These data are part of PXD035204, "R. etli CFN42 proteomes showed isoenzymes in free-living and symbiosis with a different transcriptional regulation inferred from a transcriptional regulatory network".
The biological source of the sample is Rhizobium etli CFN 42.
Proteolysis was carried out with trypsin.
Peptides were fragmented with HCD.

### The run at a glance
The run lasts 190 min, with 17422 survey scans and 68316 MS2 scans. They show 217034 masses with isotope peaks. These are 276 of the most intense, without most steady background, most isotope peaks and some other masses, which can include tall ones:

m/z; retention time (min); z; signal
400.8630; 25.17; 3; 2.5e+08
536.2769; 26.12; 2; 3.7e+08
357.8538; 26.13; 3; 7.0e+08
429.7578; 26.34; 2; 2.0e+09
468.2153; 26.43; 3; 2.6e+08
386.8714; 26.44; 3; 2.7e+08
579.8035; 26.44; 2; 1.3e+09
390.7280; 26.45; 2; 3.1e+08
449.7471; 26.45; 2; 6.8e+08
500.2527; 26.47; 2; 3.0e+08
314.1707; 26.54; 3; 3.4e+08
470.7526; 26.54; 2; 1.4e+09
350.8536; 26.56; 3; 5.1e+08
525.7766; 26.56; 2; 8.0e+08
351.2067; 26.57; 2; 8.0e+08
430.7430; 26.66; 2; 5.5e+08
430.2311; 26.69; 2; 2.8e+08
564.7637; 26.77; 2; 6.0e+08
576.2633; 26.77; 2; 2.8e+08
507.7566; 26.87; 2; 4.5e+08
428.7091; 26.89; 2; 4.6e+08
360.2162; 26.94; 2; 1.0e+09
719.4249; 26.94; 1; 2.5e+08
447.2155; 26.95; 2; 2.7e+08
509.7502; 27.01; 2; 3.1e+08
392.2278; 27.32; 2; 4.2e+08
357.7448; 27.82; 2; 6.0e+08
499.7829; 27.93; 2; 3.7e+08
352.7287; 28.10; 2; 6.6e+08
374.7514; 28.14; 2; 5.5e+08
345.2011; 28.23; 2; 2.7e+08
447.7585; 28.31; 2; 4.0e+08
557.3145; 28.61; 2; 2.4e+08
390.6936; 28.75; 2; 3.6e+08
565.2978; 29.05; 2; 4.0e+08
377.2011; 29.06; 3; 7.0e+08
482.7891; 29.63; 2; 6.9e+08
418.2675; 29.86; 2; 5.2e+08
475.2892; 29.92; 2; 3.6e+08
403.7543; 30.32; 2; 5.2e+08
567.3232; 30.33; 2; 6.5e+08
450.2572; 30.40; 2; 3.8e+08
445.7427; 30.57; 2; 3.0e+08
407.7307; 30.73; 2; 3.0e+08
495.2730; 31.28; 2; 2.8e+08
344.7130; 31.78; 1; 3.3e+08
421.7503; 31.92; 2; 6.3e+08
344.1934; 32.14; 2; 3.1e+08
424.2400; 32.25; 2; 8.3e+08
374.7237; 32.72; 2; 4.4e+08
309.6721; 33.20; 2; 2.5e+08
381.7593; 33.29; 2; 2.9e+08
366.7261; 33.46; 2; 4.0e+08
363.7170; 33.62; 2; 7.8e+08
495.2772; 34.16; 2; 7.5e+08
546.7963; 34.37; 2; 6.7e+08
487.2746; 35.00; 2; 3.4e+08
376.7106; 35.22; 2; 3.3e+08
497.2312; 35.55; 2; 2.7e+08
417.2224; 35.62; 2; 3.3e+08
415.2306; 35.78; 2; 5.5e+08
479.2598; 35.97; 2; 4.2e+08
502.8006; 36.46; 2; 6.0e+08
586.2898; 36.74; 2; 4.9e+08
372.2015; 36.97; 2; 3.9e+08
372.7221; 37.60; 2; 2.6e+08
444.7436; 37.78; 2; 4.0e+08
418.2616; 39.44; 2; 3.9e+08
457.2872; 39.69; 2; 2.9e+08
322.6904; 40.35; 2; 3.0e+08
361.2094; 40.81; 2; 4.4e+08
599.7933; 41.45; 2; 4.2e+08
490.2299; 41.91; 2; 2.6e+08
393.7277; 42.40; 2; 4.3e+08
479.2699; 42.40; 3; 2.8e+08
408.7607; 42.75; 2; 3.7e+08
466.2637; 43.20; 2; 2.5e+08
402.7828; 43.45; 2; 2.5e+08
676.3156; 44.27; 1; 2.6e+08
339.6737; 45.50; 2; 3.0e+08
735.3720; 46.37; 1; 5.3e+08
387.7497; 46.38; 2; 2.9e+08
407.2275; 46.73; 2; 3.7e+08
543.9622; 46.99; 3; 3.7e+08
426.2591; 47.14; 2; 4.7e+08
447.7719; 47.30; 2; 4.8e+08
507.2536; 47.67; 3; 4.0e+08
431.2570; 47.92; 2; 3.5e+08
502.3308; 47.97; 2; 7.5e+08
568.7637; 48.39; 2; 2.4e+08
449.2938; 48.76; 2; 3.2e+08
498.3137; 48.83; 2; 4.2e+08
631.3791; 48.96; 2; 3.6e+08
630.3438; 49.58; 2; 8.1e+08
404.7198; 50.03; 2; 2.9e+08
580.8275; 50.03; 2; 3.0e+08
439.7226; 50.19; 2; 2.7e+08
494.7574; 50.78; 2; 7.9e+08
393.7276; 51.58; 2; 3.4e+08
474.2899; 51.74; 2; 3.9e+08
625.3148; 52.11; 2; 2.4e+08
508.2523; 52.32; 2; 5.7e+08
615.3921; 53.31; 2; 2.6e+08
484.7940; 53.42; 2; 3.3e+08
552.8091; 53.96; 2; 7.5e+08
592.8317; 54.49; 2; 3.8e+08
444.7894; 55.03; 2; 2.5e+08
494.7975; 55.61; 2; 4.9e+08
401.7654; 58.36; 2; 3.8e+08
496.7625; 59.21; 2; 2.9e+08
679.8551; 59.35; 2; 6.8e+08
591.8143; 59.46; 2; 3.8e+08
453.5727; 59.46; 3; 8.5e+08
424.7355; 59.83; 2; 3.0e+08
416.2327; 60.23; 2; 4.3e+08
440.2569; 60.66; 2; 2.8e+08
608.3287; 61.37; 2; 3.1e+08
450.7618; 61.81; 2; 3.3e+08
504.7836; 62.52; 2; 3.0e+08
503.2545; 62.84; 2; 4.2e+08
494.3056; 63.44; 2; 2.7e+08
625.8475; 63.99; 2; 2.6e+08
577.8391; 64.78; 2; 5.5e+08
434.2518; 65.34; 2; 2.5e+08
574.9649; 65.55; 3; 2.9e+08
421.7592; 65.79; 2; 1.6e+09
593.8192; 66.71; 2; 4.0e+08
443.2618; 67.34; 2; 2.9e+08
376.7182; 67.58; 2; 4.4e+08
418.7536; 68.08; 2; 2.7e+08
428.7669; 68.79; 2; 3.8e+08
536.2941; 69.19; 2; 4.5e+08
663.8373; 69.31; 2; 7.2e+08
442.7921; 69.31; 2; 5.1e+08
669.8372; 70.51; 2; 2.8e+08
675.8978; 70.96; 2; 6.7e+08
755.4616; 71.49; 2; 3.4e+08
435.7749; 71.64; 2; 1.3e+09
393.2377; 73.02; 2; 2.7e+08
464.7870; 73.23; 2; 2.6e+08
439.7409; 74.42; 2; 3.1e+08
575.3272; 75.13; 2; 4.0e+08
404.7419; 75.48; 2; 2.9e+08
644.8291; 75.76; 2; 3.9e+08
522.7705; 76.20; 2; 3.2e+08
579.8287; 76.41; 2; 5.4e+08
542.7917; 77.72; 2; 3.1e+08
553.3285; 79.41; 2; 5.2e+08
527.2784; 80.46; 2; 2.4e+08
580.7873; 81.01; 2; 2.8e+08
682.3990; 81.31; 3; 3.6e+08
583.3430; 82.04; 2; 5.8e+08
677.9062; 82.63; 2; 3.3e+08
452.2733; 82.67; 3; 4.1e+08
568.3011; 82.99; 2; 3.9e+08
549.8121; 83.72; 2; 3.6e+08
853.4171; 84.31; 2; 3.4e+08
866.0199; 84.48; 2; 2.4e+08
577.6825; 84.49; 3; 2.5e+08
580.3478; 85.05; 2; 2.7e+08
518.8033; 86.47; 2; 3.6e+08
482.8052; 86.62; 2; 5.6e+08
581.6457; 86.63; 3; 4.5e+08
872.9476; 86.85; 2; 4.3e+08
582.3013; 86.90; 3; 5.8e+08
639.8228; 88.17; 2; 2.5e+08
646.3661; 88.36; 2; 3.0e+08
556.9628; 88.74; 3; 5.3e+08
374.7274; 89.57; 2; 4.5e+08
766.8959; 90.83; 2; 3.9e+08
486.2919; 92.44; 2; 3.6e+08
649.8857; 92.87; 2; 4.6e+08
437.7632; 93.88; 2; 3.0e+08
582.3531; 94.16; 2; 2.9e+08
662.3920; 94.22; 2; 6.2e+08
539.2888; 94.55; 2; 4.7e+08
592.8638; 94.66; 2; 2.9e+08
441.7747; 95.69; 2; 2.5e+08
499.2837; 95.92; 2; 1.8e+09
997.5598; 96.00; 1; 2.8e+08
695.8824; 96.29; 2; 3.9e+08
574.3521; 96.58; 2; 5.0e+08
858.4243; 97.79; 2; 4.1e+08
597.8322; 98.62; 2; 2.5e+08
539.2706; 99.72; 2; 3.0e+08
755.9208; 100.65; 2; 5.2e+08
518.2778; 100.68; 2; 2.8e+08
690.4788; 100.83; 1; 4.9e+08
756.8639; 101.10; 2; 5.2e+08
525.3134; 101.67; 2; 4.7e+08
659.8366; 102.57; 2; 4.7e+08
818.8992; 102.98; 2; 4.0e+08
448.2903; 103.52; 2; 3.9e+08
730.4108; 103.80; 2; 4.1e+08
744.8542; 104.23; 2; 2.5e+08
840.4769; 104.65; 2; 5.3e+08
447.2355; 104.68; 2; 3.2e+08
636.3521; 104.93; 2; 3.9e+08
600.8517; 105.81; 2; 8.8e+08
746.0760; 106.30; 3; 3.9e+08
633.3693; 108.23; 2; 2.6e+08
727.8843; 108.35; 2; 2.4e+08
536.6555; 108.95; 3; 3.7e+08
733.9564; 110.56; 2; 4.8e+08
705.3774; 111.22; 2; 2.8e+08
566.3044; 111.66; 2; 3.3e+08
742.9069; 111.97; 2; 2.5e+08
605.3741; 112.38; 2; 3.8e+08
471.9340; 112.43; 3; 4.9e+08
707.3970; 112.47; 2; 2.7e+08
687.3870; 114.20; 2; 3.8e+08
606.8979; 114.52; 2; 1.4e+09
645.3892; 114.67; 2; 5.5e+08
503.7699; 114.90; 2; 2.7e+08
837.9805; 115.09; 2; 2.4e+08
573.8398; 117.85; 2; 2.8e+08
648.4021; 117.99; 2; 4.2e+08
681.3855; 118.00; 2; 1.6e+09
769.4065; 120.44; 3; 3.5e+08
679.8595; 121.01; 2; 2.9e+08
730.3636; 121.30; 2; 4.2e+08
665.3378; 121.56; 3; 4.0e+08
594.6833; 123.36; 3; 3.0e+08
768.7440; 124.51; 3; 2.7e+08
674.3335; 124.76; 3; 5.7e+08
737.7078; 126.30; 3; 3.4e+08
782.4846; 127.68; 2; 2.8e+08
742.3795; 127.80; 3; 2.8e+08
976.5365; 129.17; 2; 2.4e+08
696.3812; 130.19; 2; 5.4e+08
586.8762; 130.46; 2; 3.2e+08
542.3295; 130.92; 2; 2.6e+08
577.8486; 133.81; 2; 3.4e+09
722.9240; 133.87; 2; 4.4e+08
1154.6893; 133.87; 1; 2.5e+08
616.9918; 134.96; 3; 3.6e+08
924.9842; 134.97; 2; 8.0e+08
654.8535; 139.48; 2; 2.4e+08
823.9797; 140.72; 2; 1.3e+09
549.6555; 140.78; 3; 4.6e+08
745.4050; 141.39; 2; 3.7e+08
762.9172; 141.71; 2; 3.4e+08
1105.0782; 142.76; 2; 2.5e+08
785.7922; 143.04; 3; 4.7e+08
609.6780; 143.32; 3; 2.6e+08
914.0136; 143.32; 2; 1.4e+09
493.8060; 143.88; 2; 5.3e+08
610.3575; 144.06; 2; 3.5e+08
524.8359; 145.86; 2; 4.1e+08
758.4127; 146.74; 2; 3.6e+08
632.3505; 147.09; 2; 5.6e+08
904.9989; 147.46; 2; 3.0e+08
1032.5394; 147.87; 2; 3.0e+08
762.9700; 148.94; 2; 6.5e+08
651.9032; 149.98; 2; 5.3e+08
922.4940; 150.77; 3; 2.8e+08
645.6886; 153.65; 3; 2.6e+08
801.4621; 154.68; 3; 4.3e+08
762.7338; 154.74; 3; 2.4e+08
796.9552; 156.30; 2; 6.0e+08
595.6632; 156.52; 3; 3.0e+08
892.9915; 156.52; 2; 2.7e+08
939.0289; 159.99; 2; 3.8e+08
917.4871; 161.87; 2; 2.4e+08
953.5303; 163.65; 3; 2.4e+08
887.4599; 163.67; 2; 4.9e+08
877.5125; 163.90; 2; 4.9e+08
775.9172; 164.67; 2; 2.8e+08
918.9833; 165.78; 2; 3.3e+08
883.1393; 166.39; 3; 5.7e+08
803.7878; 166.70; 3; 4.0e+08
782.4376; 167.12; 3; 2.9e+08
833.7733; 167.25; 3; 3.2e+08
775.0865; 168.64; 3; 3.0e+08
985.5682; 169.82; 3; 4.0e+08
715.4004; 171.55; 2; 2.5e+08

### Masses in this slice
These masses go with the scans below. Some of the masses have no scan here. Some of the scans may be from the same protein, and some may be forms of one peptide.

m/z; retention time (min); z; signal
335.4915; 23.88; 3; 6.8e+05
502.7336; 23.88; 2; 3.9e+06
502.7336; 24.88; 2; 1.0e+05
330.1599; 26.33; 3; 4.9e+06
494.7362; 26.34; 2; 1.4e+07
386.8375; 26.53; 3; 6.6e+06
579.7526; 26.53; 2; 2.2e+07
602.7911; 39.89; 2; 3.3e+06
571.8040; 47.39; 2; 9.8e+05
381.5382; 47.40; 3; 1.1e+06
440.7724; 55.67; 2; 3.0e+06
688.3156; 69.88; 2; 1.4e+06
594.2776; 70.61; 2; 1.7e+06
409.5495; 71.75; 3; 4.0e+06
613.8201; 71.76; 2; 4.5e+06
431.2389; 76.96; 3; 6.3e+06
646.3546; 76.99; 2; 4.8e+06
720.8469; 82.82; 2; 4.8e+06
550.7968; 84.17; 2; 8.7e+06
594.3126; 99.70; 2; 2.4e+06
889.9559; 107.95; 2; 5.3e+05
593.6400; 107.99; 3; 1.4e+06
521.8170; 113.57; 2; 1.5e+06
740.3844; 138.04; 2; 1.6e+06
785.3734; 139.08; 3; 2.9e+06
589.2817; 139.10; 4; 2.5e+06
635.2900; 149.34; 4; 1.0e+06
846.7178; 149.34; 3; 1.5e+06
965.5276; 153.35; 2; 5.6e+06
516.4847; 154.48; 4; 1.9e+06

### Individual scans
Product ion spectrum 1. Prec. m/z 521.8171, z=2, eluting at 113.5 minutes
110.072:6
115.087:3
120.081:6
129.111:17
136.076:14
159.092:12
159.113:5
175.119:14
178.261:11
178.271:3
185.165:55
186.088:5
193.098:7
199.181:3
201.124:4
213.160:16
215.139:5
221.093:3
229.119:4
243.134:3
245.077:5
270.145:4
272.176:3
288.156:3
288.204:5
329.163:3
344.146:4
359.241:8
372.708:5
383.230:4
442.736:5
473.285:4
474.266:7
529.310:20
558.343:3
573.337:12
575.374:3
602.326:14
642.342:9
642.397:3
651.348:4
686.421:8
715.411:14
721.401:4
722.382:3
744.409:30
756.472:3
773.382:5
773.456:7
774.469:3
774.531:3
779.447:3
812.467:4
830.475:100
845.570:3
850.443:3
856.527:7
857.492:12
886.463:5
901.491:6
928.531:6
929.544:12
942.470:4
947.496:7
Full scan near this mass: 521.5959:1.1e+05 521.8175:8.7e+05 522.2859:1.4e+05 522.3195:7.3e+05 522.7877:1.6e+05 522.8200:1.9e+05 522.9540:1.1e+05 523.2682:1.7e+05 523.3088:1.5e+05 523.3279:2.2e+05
Interpretation: LVGSLVDIAR (prob. 0.99)
Labelled peaks:
* 175.119 = y1
* 185.165 = a2
* 201.124 = internal SL
* 213.160 = b2
* 229.119 = internal DI
* 359.241 = y3
* 474.266 = y4
* 573.337 = y5
* 686.421 = y6
* 773.456 = y7
* 812.467 = y8-H2O
* 830.475 = y8
* 929.544 = y9

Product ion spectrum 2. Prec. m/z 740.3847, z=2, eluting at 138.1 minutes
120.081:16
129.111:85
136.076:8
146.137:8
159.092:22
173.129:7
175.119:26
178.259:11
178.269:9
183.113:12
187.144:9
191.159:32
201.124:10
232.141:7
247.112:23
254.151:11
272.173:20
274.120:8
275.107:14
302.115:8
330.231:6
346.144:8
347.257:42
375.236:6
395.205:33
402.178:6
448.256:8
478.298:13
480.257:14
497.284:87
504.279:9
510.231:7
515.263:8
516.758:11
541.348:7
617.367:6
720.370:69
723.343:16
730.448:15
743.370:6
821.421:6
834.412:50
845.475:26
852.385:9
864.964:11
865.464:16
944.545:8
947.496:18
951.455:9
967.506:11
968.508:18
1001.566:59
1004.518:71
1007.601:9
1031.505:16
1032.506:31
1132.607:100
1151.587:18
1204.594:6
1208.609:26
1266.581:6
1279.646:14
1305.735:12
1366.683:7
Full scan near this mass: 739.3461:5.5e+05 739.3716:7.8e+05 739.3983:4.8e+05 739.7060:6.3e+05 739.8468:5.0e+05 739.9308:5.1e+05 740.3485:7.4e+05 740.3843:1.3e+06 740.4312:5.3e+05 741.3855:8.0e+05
Interpretation: LSAGFGLNPIDGYR (prob. 0.99)
Labelled peaks:
* 120.081 = imm. F
* 136.076 = imm. Y
* 173.129 = a2
* 175.119 = y1
* 183.113 = b2-H2O
* 201.124 = b2
* 254.151 = b3-H2O
* 395.205 = y3
* 510.231 = y4
* 515.263 = b6-H2O
* 720.370 = y6
* 743.370 = b8-NH3
* 834.412 = y7
* 947.496 = y8
* 1004.518 = y9
* 1151.587 = y10
* 1208.609 = y11
* 1279.646 = y12
* 1366.683 = y13

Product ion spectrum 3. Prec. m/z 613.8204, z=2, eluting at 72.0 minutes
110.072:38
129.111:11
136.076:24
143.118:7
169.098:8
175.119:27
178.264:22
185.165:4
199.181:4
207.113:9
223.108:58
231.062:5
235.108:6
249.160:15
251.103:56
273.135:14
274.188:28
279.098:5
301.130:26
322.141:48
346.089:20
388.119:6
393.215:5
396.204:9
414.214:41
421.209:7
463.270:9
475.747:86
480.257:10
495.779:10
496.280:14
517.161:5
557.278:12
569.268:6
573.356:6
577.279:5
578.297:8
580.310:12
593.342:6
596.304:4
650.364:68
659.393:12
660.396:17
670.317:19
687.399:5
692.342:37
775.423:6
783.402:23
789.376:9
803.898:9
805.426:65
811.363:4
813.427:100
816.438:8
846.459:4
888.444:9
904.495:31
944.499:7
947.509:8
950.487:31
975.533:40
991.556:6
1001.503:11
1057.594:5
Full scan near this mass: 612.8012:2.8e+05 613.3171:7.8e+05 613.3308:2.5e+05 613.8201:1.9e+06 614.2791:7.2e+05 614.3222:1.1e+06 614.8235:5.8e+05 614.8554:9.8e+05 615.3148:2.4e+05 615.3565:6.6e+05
Interpretation: LYHYGLAYAR (prob. 0.99)
Labelled peaks:
* 110.072 = imm. H
* 136.076 = imm. Y
* 175.119 = y1
* 249.160 = a2
* 396.204 = b3-H2O
* 414.214 = b3
* 475.747 = y8^2+
* 480.257 = y4
* 557.278 = y9^2+
* 577.279 = b4
* 593.342 = y5
* 650.364 = y6
* 813.427 = y7
* 950.487 = y8

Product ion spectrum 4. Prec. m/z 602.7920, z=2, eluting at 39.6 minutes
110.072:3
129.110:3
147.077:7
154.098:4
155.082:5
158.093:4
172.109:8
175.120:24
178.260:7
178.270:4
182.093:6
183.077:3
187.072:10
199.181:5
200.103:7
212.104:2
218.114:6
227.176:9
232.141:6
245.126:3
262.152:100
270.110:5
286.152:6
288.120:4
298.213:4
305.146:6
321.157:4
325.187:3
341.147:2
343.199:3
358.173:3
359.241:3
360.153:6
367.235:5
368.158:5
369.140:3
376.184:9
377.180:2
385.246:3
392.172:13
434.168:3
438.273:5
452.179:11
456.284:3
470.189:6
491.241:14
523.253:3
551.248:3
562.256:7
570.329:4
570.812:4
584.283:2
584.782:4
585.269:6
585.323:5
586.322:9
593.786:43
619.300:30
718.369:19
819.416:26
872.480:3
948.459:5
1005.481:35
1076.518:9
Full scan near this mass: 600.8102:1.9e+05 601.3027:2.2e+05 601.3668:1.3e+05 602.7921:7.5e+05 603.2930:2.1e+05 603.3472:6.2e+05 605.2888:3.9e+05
Interpretation: QAGETVQVC[Carbamidomethyl]GR (prob. 0.99)
Labelled peaks:
* 158.093 = y1-NH3
* 172.109 = a2
* 175.120 = y1
* 182.093 = b2-H2O
* 183.077 = b2-NH3
* 187.072 = internal GE
* 200.103 = b2
* 232.141 = y2
* 270.110 = internal GET-H2O
* 288.120 = internal GET
* 368.158 = b4-H2O
* 369.140 = b4-NH3
* 392.172 = y3
* 470.189 = b5-NH3
* 491.241 = y4
* 593.786 = precursor-H2O^2+
* 619.300 = y5
* 718.369 = y6
* 819.416 = y7
* 948.459 = y8
* 1005.481 = y9
* 1076.518 = y10

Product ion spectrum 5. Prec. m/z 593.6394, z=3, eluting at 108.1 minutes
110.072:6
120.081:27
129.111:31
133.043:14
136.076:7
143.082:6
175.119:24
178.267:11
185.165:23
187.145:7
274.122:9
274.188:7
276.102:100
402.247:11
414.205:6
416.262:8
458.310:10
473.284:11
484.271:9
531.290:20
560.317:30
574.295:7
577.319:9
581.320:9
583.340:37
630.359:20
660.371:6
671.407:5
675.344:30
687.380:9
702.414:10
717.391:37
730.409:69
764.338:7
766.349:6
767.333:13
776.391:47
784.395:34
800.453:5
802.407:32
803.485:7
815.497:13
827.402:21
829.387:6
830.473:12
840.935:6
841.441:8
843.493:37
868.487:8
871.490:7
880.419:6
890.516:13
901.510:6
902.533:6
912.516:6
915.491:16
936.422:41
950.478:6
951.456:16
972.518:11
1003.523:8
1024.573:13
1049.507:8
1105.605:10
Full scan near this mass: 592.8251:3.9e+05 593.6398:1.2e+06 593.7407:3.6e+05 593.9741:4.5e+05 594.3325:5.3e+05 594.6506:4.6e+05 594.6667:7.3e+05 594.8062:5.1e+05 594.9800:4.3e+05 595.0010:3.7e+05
Interpretation: RPVMVFLC[Carbamidomethyl]TDSAQVR (prob. 0.99)
Labelled peaks:
* 120.081 = imm. F
* 133.043 = imm. C(cam)
* 175.119 = y1
* 274.188 = y2
* 402.247 = y3
* 473.284 = y4
* 484.271 = b4
* 560.317 = y5
* 583.340 = b5
* 675.344 = y6
* 702.414 = a6
* 730.409 = b6
* 776.391 = y7
* 815.497 = a7
* 843.493 = b7
* 936.422 = y8
* 1003.523 = b8
* 1049.507 = y9

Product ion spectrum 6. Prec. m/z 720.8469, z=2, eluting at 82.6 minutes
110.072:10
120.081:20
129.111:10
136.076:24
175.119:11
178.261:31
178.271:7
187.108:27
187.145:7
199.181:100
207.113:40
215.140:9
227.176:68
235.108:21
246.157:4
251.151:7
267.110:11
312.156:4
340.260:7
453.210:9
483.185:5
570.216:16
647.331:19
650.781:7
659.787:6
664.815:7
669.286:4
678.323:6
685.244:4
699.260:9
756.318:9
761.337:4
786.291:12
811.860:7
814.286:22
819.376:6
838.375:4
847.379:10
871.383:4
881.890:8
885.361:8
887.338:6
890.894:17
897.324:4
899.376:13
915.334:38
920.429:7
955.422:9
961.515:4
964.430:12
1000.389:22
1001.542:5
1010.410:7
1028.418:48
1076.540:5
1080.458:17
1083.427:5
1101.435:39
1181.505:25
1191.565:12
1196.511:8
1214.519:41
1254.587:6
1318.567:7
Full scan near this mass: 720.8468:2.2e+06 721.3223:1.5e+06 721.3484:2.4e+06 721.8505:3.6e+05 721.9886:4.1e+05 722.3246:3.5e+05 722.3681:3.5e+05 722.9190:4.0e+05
Interpretation: LILTDESSEHEPA (prob. 0.99)
Labelled peaks:
* 110.072 = imm. H
* 187.108 = y2
* 199.181 = a2
* 227.176 = b2
* 340.260 = b3
* 453.210 = y4
* 483.185 = internal SEHE
* 669.286 = y6
* 756.318 = y7
* 885.361 = y8
* 1000.389 = y9
* 1083.427 = y10-H2O
* 1101.435 = y10
* 1196.511 = y11-H2O
* 1214.519 = y11
* 1254.587 = b11

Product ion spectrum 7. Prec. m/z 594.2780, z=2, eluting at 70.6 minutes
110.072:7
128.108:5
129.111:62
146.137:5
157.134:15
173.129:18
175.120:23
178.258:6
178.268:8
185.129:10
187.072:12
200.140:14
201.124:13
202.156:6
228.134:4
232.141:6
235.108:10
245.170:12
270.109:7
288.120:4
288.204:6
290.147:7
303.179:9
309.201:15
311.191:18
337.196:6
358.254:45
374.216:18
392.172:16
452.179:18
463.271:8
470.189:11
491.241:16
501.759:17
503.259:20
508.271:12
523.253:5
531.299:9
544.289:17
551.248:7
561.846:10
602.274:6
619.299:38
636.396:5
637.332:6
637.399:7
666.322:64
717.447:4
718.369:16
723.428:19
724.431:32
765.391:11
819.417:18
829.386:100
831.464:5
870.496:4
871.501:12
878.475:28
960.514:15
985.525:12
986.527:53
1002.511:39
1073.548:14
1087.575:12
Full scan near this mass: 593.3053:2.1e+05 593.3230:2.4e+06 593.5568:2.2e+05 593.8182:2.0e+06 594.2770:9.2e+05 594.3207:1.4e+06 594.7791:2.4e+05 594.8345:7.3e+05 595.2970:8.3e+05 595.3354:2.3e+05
Relative to scan 4, this peptide measures about 17.03 Da lighter. Recurring here: that scan's y1, y2, y3, y4, y5, y6 and y7.
Interpretation: [Gln->pyro-Glu]-QAGETVQVC[Carbamidomethyl]GR (prob. 0.99)
Labelled peaks:
* 175.120 = y1
* 232.141 = y2
* 392.172 = y3
* 452.179 = b5-H2O
* 470.189 = b5
* 491.241 = y4
* 551.248 = b6-H2O
* 602.274 = y5-NH3
* 619.299 = y5
* 718.369 = y6
* 819.417 = y7

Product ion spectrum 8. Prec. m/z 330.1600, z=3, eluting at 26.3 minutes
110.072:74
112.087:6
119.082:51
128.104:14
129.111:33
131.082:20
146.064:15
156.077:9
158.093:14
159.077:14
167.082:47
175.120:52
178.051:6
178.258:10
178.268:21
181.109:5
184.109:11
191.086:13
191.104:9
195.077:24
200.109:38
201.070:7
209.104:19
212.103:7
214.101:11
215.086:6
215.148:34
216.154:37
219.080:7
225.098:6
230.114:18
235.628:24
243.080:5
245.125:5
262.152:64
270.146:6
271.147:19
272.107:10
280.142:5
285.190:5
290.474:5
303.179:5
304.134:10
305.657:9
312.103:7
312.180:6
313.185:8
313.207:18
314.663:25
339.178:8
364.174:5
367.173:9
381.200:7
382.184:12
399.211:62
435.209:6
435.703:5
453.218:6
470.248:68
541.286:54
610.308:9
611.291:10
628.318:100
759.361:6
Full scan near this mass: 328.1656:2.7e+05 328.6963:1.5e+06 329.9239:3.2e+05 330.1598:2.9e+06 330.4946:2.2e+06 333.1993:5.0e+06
Interpretation: TQMSAAHSR (prob. 0.99)
Labelled peaks:
* 110.072 = imm. H
* 112.087 = imm. R-NH3
* 131.082 = internal SA-CO
* 158.093 = y1-NH3
* 159.077 = internal SA
* 175.120 = y1
* 181.109 = internal AH-CO
* 191.086 = internal MS-CO
* 191.104 = y3-H2O^2+
* 200.109 = y3^2+
* 201.070 = internal MS-H2O
* 209.104 = internal AH
* 212.103 = b2-H2O
* 219.080 = internal MS
* 225.098 = internal HS
* 230.114 = b2
* 235.628 = y4^2+
* 245.125 = y2-NH3
* 262.152 = y2
* 271.147 = y5^2+
* 280.142 = internal AAH
* 305.657 = y6-H2O^2+
* 314.663 = y6^2+
* 367.173 = internal SAAH
* 381.200 = y3-H2O
* 382.184 = y3-NH3
* 399.211 = y3
* 435.209 = y8-H2O^2+
* 435.703 = y8-NH3^2+
* 453.218 = y4-NH3
* 470.248 = y4
* 541.286 = y5
* 610.308 = y6-H2O
* 611.291 = y6-NH3
* 628.318 = y6
* 759.361 = y7

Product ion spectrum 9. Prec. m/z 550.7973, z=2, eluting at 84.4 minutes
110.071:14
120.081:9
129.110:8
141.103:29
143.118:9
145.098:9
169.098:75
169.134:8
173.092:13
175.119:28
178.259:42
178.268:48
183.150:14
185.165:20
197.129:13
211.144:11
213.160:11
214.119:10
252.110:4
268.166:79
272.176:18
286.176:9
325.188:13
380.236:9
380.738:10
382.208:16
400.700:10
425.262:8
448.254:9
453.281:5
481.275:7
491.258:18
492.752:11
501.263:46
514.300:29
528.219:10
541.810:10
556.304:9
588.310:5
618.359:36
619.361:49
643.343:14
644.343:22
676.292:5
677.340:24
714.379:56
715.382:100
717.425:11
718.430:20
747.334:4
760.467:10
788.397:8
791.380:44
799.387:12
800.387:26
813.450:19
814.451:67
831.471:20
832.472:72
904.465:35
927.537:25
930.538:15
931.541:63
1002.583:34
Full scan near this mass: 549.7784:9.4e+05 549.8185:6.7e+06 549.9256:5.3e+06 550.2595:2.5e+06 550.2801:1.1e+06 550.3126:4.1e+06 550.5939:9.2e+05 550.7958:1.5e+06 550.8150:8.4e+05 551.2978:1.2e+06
Interpretation: VPLNWTASGR (prob. 0.99)
Labelled peaks:
* 169.134 = a2
* 175.119 = y1
* 197.129 = b2
* 491.258 = y5
* 492.752 = y9-NH3^2+
* 501.263 = y9^2+
* 677.340 = y6
* 791.380 = y7
* 904.465 = y8

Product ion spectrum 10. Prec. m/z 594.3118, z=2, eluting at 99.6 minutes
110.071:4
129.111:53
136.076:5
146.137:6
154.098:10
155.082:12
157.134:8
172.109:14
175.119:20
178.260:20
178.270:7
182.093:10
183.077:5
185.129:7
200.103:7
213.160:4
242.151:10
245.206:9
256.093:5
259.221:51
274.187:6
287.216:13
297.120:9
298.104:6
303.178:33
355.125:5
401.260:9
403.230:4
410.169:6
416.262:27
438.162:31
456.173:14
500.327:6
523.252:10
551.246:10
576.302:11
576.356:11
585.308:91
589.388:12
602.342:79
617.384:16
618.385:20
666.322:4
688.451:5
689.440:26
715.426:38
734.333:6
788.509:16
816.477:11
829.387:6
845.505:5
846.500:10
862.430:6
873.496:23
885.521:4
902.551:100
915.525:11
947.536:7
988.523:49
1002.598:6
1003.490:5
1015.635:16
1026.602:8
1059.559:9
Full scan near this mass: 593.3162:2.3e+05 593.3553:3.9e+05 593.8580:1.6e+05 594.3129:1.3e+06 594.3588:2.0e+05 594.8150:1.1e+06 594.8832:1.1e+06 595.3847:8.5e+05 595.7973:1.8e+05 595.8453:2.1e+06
Interpretation: QADGTIWLGAR (prob. 0.99)
Labelled peaks:
* 172.109 = a2
* 175.119 = y1
* 182.093 = b2-H2O
* 183.077 = b2-NH3
* 200.103 = b2
* 242.151 = internal LGA
* 297.120 = b3-H2O
* 298.104 = b3-NH3
* 303.178 = y3
* 355.125 = b4-NH3
* 416.262 = y4
* 456.173 = b5-NH3
* 585.308 = precursor-H2O^2+
* 602.342 = y5
* 715.426 = y6
* 816.477 = y7
* 873.496 = y8
* 988.523 = y9
* 1059.559 = y10

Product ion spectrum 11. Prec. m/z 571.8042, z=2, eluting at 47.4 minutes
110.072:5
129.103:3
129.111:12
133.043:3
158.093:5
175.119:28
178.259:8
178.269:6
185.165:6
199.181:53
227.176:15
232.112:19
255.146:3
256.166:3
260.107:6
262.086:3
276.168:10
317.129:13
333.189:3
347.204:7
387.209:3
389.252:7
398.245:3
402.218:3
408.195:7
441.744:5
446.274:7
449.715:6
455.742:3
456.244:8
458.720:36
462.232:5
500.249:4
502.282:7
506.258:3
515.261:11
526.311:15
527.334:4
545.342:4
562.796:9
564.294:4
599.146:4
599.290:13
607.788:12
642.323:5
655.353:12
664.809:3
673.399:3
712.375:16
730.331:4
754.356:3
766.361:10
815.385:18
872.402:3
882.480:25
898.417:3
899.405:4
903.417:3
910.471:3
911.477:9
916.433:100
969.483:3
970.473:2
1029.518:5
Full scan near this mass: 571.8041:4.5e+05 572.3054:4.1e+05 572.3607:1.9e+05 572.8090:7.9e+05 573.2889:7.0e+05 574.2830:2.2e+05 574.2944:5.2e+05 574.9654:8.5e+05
Interpretation: LITC[Carbamidomethyl]EHLTR (prob. 0.99)
Labelled peaks:
* 110.072 = imm. H
* 133.043 = imm. C(cam)
* 158.093 = y1-NH3
* 175.119 = y1
* 199.181 = a2
* 227.176 = b2
* 255.146 = y4-NH3^2+
* 262.086 = internal TC[Carbamidomethyl]
* 276.168 = y2
* 389.252 = y3
* 408.195 = y6^2+
* 449.715 = y7-H2O^2+
* 458.720 = y7^2+
* 506.258 = y8-H2O^2+
* 515.261 = y8^2+
* 526.311 = y4
* 562.796 = precursor-H2O^2+
* 599.290 = b5-H2O
* 655.353 = y5
* 754.356 = b6
* 815.385 = y6
* 898.417 = y7-H2O
* 899.405 = y7-NH3
* 916.433 = y7
* 1029.518 = y8

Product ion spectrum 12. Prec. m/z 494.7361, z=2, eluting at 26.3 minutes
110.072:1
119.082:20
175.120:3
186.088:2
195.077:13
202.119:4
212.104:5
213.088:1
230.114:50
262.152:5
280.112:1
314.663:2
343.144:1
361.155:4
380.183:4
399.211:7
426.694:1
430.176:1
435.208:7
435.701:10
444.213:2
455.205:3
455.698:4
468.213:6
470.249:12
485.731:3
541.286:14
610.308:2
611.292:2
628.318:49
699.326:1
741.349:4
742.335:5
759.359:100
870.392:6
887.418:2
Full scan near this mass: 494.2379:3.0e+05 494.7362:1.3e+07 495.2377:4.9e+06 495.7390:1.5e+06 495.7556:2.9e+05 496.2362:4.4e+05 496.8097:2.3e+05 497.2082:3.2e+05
The same neutral mass as scan 8, in a different charge state and at about the same time. The peaks in common include that scan's y1, y2, y3, y4, y5, y6, y6^2+ and y7.
Interpretation: TQMSAAHSR (prob. 0.99)
Labelled peaks:
* 110.072 = imm. H
* 175.120 = y1
* 202.119 = a2
* 212.104 = b2-H2O
* 213.088 = b2-NH3
* 230.114 = b2
* 262.152 = y2
* 314.663 = y6^2+
* 343.144 = b3-H2O
* 361.155 = b3
* 380.183 = y7^2+
* 399.211 = y3
* 430.176 = b4-H2O
* 435.208 = y8-H2O^2+
* 435.701 = y8-NH3^2+
* 444.213 = y8^2+
* 470.249 = y4
* 485.731 = precursor-H2O^2+
* 541.286 = y5
* 610.308 = y6-H2O
* 611.292 = y6-NH3
* 628.318 = y6
* 741.349 = y7-H2O
* 742.335 = y7-NH3
* 759.359 = y7
* 870.392 = y8-NH3
* 887.418 = y8

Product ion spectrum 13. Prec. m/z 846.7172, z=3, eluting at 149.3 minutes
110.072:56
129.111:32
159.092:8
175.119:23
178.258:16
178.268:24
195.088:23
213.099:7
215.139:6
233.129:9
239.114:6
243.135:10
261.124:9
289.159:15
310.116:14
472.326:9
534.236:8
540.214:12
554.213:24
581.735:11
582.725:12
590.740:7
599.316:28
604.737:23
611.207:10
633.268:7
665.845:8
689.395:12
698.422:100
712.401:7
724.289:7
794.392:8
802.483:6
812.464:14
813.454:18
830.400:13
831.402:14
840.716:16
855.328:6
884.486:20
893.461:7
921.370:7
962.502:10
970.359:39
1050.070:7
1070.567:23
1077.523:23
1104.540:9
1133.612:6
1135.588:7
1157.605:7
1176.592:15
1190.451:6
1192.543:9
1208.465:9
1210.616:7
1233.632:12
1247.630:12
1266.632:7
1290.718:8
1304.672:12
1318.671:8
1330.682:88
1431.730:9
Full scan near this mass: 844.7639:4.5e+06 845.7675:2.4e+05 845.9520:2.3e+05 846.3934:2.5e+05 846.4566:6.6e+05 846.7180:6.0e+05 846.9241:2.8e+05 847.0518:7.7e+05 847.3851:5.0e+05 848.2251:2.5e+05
Interpretation: HGN[Deamidated]GEDIMDHTPYWADPELALR (prob. 0.98)
Labelled peaks:
* 110.072 = imm. H
* 159.092 = imm. W
* 175.119 = y1
* 195.088 = b2
* 215.139 = internal EL-CO
* 233.129 = internal PY-CO
* 239.114 = internal HT
* 243.135 = internal EL
* 261.124 = internal PY
* 310.116 = b3
* 472.326 = y4
* 554.213 = b10^2+
* 604.737 = b11^2+
* 611.207 = b6
* 633.268 = internal PYWAD
* 665.845 = y11^2+
* 698.422 = y6
* 724.289 = b7
* 813.454 = y7
* 840.716 = precursor-H2O^3+
* 855.328 = b8
* 884.486 = y8
* 970.359 = b9
* 1070.567 = y9
* 1190.451 = b11-H2O
* 1208.465 = b11
* 1233.632 = y10
* 1330.682 = y11
* 1431.730 = y12

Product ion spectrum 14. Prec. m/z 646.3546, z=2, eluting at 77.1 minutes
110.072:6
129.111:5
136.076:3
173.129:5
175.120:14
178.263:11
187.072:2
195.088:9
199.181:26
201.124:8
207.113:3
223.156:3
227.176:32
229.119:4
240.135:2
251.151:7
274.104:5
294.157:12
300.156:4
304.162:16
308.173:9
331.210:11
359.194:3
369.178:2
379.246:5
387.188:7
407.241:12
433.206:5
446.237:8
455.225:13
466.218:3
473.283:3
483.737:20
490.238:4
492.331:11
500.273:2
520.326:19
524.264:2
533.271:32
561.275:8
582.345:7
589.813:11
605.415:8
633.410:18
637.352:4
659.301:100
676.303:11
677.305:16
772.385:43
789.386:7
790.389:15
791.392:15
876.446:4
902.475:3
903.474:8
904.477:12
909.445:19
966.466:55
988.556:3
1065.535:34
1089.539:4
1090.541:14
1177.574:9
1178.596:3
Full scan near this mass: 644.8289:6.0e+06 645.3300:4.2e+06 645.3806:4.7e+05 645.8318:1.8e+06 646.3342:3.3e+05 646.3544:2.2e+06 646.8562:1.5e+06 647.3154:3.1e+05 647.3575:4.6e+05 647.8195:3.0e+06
Interpretation: LLVGHLPEEER (prob. 0.99)
Labelled peaks:
* 110.072 = imm. H
* 175.120 = y1
* 195.088 = internal GH
* 199.181 = a2
* 223.156 = internal HL-CO
* 227.176 = b2
* 251.151 = internal HL
* 294.157 = internal VGH
* 304.162 = y2
* 308.173 = internal GHL
* 407.241 = internal LVGH
* 433.206 = y3
* 455.225 = y7^2+
* 483.737 = y8^2+
* 492.331 = a5
* 520.326 = b5
* 524.264 = y9-H2O^2+
* 533.271 = y9^2+
* 589.813 = y10^2+
* 605.415 = a6
* 633.410 = b6
* 637.352 = precursor-H2O^2+
* 659.301 = y5
* 772.385 = y6
* 909.445 = y7
* 966.466 = y8
* 988.556 = b9
* 1065.535 = y9
Probably mixed in: LSGELLDASNNR, charge 2, m/z 644.83; its peaks: b2 201.124, b4 387.188, y4 490.238, b5 500.273, y5 561.275, y6 676.303, y7 789.386, y8 902.475

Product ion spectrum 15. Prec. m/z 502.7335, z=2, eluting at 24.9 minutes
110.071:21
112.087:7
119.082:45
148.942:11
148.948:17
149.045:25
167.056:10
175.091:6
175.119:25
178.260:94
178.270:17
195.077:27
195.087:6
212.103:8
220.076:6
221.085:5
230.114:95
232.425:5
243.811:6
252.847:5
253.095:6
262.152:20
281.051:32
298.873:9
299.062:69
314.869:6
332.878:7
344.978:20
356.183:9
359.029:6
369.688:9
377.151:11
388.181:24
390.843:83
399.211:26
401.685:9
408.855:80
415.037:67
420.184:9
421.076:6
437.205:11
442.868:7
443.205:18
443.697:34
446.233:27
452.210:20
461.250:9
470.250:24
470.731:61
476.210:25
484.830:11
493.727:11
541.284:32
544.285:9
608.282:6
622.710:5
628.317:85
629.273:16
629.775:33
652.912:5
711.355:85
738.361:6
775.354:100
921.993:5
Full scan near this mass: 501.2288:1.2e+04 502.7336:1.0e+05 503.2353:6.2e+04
Relative to scan 8, the neutral mass is about 15.99 Da heavier. The peaks in common include scan 8's b2, y1, y2, y3, y4, y5 and y6. Shifted by that mass: scan 8's y7 to 775.354.
Interpretation: TQM[Oxidation]SAAHSR (prob. 0.99)
Labelled peaks:
* 110.071 = imm. H
* 112.087 = imm. R-NH3
* 175.119 = y1
* 212.103 = b2-H2O
* 230.114 = b2
* 262.152 = y2
* 356.183 = y7-CH4SO^2+
* 377.151 = b3
* 388.181 = y7^2+
* 399.211 = y3
* 443.205 = y8-H2O^2+
* 443.697 = y8-NH3^2+
* 452.210 = y8^2+
* 470.250 = y4
* 470.731 = precursor-CH4SO^2+
* 493.727 = precursor-H2O^2+
* 541.284 = y5
* 628.317 = y6
* 711.355 = y7-CH4SO
* 775.354 = y7

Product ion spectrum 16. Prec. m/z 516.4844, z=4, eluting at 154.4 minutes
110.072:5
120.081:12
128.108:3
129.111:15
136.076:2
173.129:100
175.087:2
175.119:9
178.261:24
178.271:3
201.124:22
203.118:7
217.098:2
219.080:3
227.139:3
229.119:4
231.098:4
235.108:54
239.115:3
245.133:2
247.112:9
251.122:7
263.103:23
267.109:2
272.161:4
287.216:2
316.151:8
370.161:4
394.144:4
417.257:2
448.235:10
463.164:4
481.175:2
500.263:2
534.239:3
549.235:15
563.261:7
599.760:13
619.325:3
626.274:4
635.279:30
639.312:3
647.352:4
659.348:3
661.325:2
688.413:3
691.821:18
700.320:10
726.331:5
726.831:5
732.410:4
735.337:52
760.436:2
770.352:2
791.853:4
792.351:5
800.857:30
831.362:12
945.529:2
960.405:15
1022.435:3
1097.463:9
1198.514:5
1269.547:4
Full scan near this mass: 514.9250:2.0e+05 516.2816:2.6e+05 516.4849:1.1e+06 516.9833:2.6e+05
Interpretation: SLDFMSIATHEMHDLC[Carbamidomethyl]R (prob. 0.99)
Labelled peaks:
* 110.072 = imm. H
* 120.081 = imm. F
* 173.129 = a2
* 175.119 = y1
* 201.124 = b2
* 219.080 = internal MS
* 229.119 = internal LD
* 235.108 = internal DF-CO
* 239.115 = internal TH
* 263.103 = internal DF
* 267.109 = internal HE
* 272.161 = internal SIA
* 316.151 = b3
* 394.144 = internal DFM
* 448.235 = y3
* 481.175 = internal DFMS
* 534.239 = y13^3+
* 549.235 = y8^2+
* 563.261 = y4
* 599.760 = y9^2+
* 626.274 = y10-H2O^2+
* 635.279 = y10^2+
* 691.821 = y11^2+
* 700.320 = y5
* 726.331 = y12-H2O^2+
* 726.831 = y12-H2O^2+ isotope
* 735.337 = y12^2+
* 791.853 = y13-H2O^2+
* 792.351 = y13-NH3^2+
* 800.857 = y13^2+
* 831.362 = y6
* 960.405 = y7
* 1097.463 = y8
* 1198.514 = y9
* 1269.547 = y10

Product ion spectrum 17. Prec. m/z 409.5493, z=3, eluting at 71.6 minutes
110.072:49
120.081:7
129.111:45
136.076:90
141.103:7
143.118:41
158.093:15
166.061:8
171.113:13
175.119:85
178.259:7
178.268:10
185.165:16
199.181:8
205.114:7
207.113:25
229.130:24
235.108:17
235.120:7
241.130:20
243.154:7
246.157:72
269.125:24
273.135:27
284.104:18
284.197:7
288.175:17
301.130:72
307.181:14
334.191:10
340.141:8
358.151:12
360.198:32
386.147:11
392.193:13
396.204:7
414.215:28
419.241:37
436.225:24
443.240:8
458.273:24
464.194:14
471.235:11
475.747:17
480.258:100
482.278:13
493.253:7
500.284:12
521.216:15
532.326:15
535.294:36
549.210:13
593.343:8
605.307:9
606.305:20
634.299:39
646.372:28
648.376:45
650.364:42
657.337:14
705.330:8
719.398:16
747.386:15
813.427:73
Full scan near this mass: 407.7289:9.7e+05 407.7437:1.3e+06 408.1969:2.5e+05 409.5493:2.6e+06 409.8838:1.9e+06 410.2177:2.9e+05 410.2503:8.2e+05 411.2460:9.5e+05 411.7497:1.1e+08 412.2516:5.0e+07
Same neutral mass as scan 3, at another charge and at about the same time. Shared peaks include that scan's b3, y1, y4, y5, y6, y7 and y8^2+.
Interpretation: LYHYGLAYAR (prob. 0.99)
Labelled peaks:
* 110.072 = imm. H
* 136.076 = imm. Y
* 143.118 = internal GL-CO
* 158.093 = y1-NH3
* 171.113 = internal GL
* 175.119 = y1
* 205.114 = y3^2+
* 207.113 = internal AY-CO
* 229.130 = y2-NH3
* 235.108 = internal AY
* 246.157 = y2
* 273.135 = internal YH-CO
* 301.130 = internal YH
* 358.151 = internal HYG
* 392.193 = y3-NH3
* 396.204 = b3-H2O
* 414.215 = b3
* 464.194 = internal YHY
* 471.235 = internal HYGL
* 475.747 = y8^2+
* 480.258 = y4
* 521.216 = internal YHYG
* 593.343 = y5
* 606.305 = a5
* 634.299 = b5
* 650.364 = y6
* 747.386 = b6
* 813.427 = y7

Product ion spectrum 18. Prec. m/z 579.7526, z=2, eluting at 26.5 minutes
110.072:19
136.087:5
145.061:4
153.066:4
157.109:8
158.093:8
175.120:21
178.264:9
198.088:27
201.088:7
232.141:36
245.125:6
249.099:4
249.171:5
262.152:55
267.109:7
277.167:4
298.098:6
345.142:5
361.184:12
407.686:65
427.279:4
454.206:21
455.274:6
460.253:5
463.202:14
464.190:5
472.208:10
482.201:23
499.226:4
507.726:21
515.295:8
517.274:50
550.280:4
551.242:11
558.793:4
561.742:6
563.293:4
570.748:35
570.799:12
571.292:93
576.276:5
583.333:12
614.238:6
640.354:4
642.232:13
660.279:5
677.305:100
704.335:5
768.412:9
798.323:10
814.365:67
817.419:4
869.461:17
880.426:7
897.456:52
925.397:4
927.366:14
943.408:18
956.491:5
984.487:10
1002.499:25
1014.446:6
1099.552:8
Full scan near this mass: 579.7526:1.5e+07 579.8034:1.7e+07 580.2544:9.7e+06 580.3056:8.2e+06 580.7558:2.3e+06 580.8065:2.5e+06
Interpretation: GSAEHC[Carbamidomethyl]GVEGR (prob. 0.99)
Labelled peaks:
* 110.072 = imm. H
* 145.061 = b2
* 157.109 = y1-H2O
* 158.093 = y1-NH3
* 175.120 = y1
* 198.088 = b3-H2O
* 201.088 = internal AE
* 232.141 = y2
* 249.099 = internal EH-H2O
* 267.109 = internal EH
* 298.098 = internal HC[Carbamidomethyl]
* 345.142 = b4
* 361.184 = y3
* 407.686 = y7^2+
* 454.206 = a5
* 460.253 = y4
* 463.202 = y8-H2O^2+
* 464.190 = b9^2+
* 472.208 = y8^2+
* 482.201 = b5
* 507.726 = y9^2+
* 517.274 = y5
* 551.242 = y10^2+
* 570.748 = precursor-H2O^2+
* 614.238 = a6
* 642.232 = b6
* 660.279 = y6-NH3
* 677.305 = y6
* 798.323 = b8
* 814.365 = y7
* 925.397 = y8-H2O
* 927.366 = b9
* 943.408 = y8
* 1014.446 = y9
Probably mixed in: RGQIQGQESR, charge 2, m/z 579.80; its peaks: y2 262.152, b4 455.274, y5 576.276, b5 583.333, b6 640.354, y6 704.335, b7 768.412, y7 817.419, b8 897.456, b9 984.487, y9 1002.499

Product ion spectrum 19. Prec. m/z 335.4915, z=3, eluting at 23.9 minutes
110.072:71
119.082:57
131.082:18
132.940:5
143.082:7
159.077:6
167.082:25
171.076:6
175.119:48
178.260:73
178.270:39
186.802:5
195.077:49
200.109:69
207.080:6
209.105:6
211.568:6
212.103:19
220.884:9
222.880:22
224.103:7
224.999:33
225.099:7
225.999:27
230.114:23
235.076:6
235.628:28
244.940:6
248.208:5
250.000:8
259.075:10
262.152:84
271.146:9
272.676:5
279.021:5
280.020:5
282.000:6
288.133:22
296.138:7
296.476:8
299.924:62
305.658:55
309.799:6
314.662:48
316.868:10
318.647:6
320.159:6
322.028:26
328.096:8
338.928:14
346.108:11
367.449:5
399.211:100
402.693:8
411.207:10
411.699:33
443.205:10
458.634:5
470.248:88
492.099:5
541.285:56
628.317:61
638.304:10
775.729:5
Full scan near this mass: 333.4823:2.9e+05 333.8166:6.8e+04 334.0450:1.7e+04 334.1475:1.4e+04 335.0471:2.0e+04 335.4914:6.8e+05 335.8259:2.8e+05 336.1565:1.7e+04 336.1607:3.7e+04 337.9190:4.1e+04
The same neutral mass as scan 15, at another charge. Shared peaks include scan 15's b2, y1, y2, y3, y4, y5 and y6.
Interpretation: TQM[Oxidation]SAAHSR (prob. 0.99)
Labelled peaks:
* 110.072 = imm. H
* 131.082 = internal SA-CO
* 143.082 = internal AA
* 159.077 = internal SA
* 175.119 = y1
* 200.109 = y3^2+
* 207.080 = internal M[Oxidation]S-CO
* 209.105 = internal AH
* 212.103 = b2-H2O
* 225.099 = internal HS
* 230.114 = b2
* 235.076 = internal M[Oxidation]S
* 235.628 = y4^2+
* 262.152 = y2
* 271.146 = y5^2+
* 296.138 = internal AHS
* 305.658 = y6-H2O^2+
* 314.662 = y6^2+
* 399.211 = y3
* 443.205 = y8-H2O^2+
* 470.248 = y4
* 541.285 = y5
* 628.317 = y6

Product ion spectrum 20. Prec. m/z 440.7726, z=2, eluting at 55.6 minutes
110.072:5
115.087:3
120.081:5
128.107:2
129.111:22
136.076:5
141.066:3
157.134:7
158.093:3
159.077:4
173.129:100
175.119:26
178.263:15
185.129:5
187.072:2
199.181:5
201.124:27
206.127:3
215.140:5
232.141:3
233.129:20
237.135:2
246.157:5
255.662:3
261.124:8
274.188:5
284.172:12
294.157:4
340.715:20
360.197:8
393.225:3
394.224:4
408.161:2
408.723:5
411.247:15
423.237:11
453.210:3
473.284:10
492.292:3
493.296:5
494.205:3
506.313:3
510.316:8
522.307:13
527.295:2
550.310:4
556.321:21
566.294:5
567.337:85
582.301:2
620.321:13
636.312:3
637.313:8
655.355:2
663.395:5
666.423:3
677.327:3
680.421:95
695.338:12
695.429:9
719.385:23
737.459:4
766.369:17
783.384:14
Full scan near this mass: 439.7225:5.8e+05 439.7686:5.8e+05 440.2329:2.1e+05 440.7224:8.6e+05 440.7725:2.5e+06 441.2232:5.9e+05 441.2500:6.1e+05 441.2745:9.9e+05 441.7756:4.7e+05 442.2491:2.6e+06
Interpretation: SIIGVHVR (prob. 0.99)
Labelled peaks:
* 110.072 = imm. H
* 158.093 = y1-NH3
* 173.129 = a2
* 175.119 = y1
* 201.124 = b2
* 237.135 = internal VH
* 255.662 = y4^2+
* 274.188 = y2
* 284.172 = y5^2+
* 294.157 = internal GVH
* 340.715 = y6^2+
* 393.225 = internal GVHV
* 394.224 = y3-NH3
* 411.247 = y3
* 510.316 = y4
* 550.310 = y5-NH3
* 567.337 = y5
* 663.395 = y6-NH3
* 680.421 = y6

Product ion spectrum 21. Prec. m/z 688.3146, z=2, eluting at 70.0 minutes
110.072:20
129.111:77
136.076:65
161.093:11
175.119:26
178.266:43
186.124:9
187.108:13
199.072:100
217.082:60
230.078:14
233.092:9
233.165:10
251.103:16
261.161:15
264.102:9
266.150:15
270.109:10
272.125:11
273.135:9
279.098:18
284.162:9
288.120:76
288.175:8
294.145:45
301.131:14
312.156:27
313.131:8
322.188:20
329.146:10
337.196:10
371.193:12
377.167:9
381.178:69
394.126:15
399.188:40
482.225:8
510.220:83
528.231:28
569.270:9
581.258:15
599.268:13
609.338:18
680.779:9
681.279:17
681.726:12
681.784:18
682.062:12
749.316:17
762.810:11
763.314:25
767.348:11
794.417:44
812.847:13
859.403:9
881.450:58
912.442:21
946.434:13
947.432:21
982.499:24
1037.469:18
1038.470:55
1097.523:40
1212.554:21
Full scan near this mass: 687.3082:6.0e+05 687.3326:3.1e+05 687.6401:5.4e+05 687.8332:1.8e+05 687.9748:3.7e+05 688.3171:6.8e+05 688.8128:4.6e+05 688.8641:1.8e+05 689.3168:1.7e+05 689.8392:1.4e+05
Interpretation: YDDTSGQTSVFR (prob. 0.90)
Labelled peaks:
* 136.076 = imm. Y
* 175.119 = y1
* 251.103 = a2
* 279.098 = b2
* 322.188 = y2
* 394.126 = b3
* 609.338 = y5
* 794.417 = y7
* 881.450 = y8
* 982.499 = y9
* 1097.523 = y10
* 1212.554 = y11

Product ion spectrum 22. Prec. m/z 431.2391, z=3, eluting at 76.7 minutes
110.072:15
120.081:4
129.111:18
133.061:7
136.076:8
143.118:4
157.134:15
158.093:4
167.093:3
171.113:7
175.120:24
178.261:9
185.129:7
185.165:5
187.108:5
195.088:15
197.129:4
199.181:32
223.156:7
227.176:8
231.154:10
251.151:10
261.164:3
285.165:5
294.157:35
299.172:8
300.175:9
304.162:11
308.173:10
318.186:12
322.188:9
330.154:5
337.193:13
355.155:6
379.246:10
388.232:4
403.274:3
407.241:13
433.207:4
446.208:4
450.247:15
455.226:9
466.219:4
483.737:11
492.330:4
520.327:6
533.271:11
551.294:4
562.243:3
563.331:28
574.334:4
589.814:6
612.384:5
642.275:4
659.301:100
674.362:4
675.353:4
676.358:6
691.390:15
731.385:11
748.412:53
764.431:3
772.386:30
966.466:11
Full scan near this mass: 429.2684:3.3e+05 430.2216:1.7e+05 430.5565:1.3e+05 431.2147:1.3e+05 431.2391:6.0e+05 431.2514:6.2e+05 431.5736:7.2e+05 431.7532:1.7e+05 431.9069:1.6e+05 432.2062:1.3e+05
Same neutral mass as scan 14, at another charge and at about the same time. Shared peaks include that scan's y3, y5, y6, y7^2+, y8, y8^2+, y9^2+ and y10^2+.
Interpretation: LLVGHLPEEER (prob. 0.99)
Labelled peaks:
* 110.072 = imm. H
* 158.093 = y1-NH3
* 175.120 = y1
* 199.181 = a2
* 227.176 = b2
* 294.157 = internal VGH
* 304.162 = y2
* 308.173 = internal GHL
* 330.154 = y5^2+
* 407.241 = internal LVGH
* 433.207 = y3
* 455.226 = y7^2+
* 483.737 = y8^2+
* 492.330 = a5
* 520.327 = b5
* 533.271 = y9^2+
* 562.243 = y4
* 589.814 = y10^2+
* 642.275 = y5-NH3
* 659.301 = y5
* 772.386 = y6
* 966.466 = y8

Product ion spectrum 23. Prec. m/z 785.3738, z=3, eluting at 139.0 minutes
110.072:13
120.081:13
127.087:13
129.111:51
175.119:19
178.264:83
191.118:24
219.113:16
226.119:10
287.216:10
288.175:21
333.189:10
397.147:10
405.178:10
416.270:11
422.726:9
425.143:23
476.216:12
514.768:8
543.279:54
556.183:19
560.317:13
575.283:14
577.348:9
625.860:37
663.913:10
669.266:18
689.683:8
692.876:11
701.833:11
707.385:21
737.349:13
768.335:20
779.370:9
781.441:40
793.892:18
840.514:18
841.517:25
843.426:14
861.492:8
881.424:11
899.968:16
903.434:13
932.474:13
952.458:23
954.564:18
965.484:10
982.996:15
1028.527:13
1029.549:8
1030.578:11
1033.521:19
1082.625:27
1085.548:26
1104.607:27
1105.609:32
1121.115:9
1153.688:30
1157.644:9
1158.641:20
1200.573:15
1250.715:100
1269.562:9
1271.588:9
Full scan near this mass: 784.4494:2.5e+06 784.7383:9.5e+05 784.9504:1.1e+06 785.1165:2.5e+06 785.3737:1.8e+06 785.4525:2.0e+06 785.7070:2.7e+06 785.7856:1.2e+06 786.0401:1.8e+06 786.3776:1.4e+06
Interpretation: DGDHMLVLAMADGPSHFQVASR (prob. 0.99)
Labelled peaks:
* 110.072 = imm. H
* 120.081 = imm. F
* 175.119 = y1
* 333.189 = y3
* 397.147 = a4
* 422.726 = y7^2+
* 425.143 = b4
* 514.768 = y9^2+
* 543.279 = y10^2+
* 556.183 = b5
* 560.317 = y5
* 669.266 = b6
* 689.683 = y19^3+
* 701.833 = y13^2+
* 707.385 = y6
* 737.349 = y14^2+
* 768.335 = b7
* 779.370 = precursor-H2O^3+
* 793.892 = y15^2+
* 843.426 = y16^2+
* 881.424 = b8
* 899.968 = y17^2+
* 952.458 = b9
* 965.484 = y18^2+
* 1028.527 = y9
* 1085.548 = y10
* 1200.573 = y11
* 1269.562 = b12

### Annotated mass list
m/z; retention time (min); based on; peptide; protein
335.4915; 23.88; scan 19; TQM[Oxidation]SAAHSR; kbl
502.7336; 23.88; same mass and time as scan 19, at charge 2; TQM[Oxidation]SAAHSR; kbl
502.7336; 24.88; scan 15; TQM[Oxidation]SAAHSR; kbl
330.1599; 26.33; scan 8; TQMSAAHSR; kbl
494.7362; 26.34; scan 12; TQMSAAHSR; kbl
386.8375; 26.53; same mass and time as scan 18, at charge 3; GSAEHC[Carbamidomethyl]GVEGR; kbl
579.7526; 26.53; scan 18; GSAEHC[Carbamidomethyl]GVEGR; kbl
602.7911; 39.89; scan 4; QAGETVQVC[Carbamidomethyl]GR; Transcriptional regulator protein, IclR family (Q2K0T8)
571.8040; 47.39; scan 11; LITC[Carbamidomethyl]EHLTR; Probable gluconolactonase protein (Q2K1I5)
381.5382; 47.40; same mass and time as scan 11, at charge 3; LITC[Carbamidomethyl]EHLTR; Probable gluconolactonase protein (Q2K1I5)
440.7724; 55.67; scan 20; SIIGVHVR; Nodulation protein Z (Q8KLG7)
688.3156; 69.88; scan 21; YDDTSGQTSVFR; Probable gluconolactonase protein (Q2K1I5)
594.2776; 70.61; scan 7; [Gln->pyro-Glu]-QAGETVQVC[Carbamidomethyl]GR; Transcriptional regulator protein, IclR family (Q2K0T8)
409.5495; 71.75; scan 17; LYHYGLAYAR; Transcriptional regulator protein, IclR family (Q2K0T8)
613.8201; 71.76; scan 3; LYHYGLAYAR; Transcriptional regulator protein, IclR family (Q2K0T8)
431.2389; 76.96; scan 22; LLVGHLPEEER; Transcriptional regulator protein, IclR family (Q2K0T8)
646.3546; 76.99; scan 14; LLVGHLPEEER; Transcriptional regulator protein, IclR family (Q2K0T8)
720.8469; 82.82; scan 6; LILTDESSEHEPA; Nodulation protein Z (Q8KLG7)
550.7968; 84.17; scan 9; VPLNWTASGR; Transcriptional regulator protein, IclR family (Q2K0T8)
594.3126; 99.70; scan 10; QADGTIWLGAR; Transcriptional regulator protein, IclR family (Q2K0T8)
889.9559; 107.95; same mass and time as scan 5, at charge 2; RPVMVFLC[Carbamidomethyl]TDSAQVR; Nodulation protein Z (Q8KLG7)
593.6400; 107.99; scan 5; RPVMVFLC[Carbamidomethyl]TDSAQVR; Nodulation protein Z (Q8KLG7)
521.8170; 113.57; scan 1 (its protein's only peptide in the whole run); LVGSLVDIAR; Kinase/esterase protein (Q2JYJ6) (rests on one peptide)
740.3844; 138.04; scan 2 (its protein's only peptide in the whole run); LSAGFGLNPIDGYR; Uncharacterized protein (Q8KKT6) (rests on one peptide)
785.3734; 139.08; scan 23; DGDHMLVLAMADGPSHFQVASR; Transcriptional regulator protein, IclR family (Q2K0T8)
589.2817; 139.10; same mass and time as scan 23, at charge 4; DGDHMLVLAMADGPSHFQVASR; Transcriptional regulator protein, IclR family (Q2K0T8)
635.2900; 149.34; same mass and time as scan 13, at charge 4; HGN[Deamidated]GEDIMDHTPYWADPELALR; Nodulation protein Z (Q8KLG7)
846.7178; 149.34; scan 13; HGN[Deamidated]GEDIMDHTPYWADPELALR; Nodulation protein Z (Q8KLG7)
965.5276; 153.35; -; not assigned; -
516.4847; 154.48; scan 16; SLDFMSIATHEMHDLC[Carbamidomethyl]R; Transcriptional regulator protein, IclR family (Q2K0T8)

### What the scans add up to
- Scans 3, 4, 7, 9, 10, 14, 16, 17, 22 and 23: 7 peptides of Transcriptional regulator protein, IclR family (RHE_PE00298, Q2K0T8). These scans cover residues 84-154 and 159-179 of its 279 residues.
- Scans 5, 6, 13 and 20: 4 peptides of Nodulation protein Z (RHE_PD00285, Q8KLG7). These scans cover residues 175-204, 220-234 and 316-328 of its 328 residues.
- Scans 8, 12, 15, 18 and 19: 2 peptides of 2-amino-3-ketobutyrate coenzyme A ligase (kbl, Q2K617). These scans cover residues 222-232 and 367-375 of its 395 residues.
- Scans 11 and 21: 2 peptides of Probable gluconolactonase protein (RHE_PC00140, Q2K1I5). These scans cover residues 62-73 and 90-98 of its 308 residues.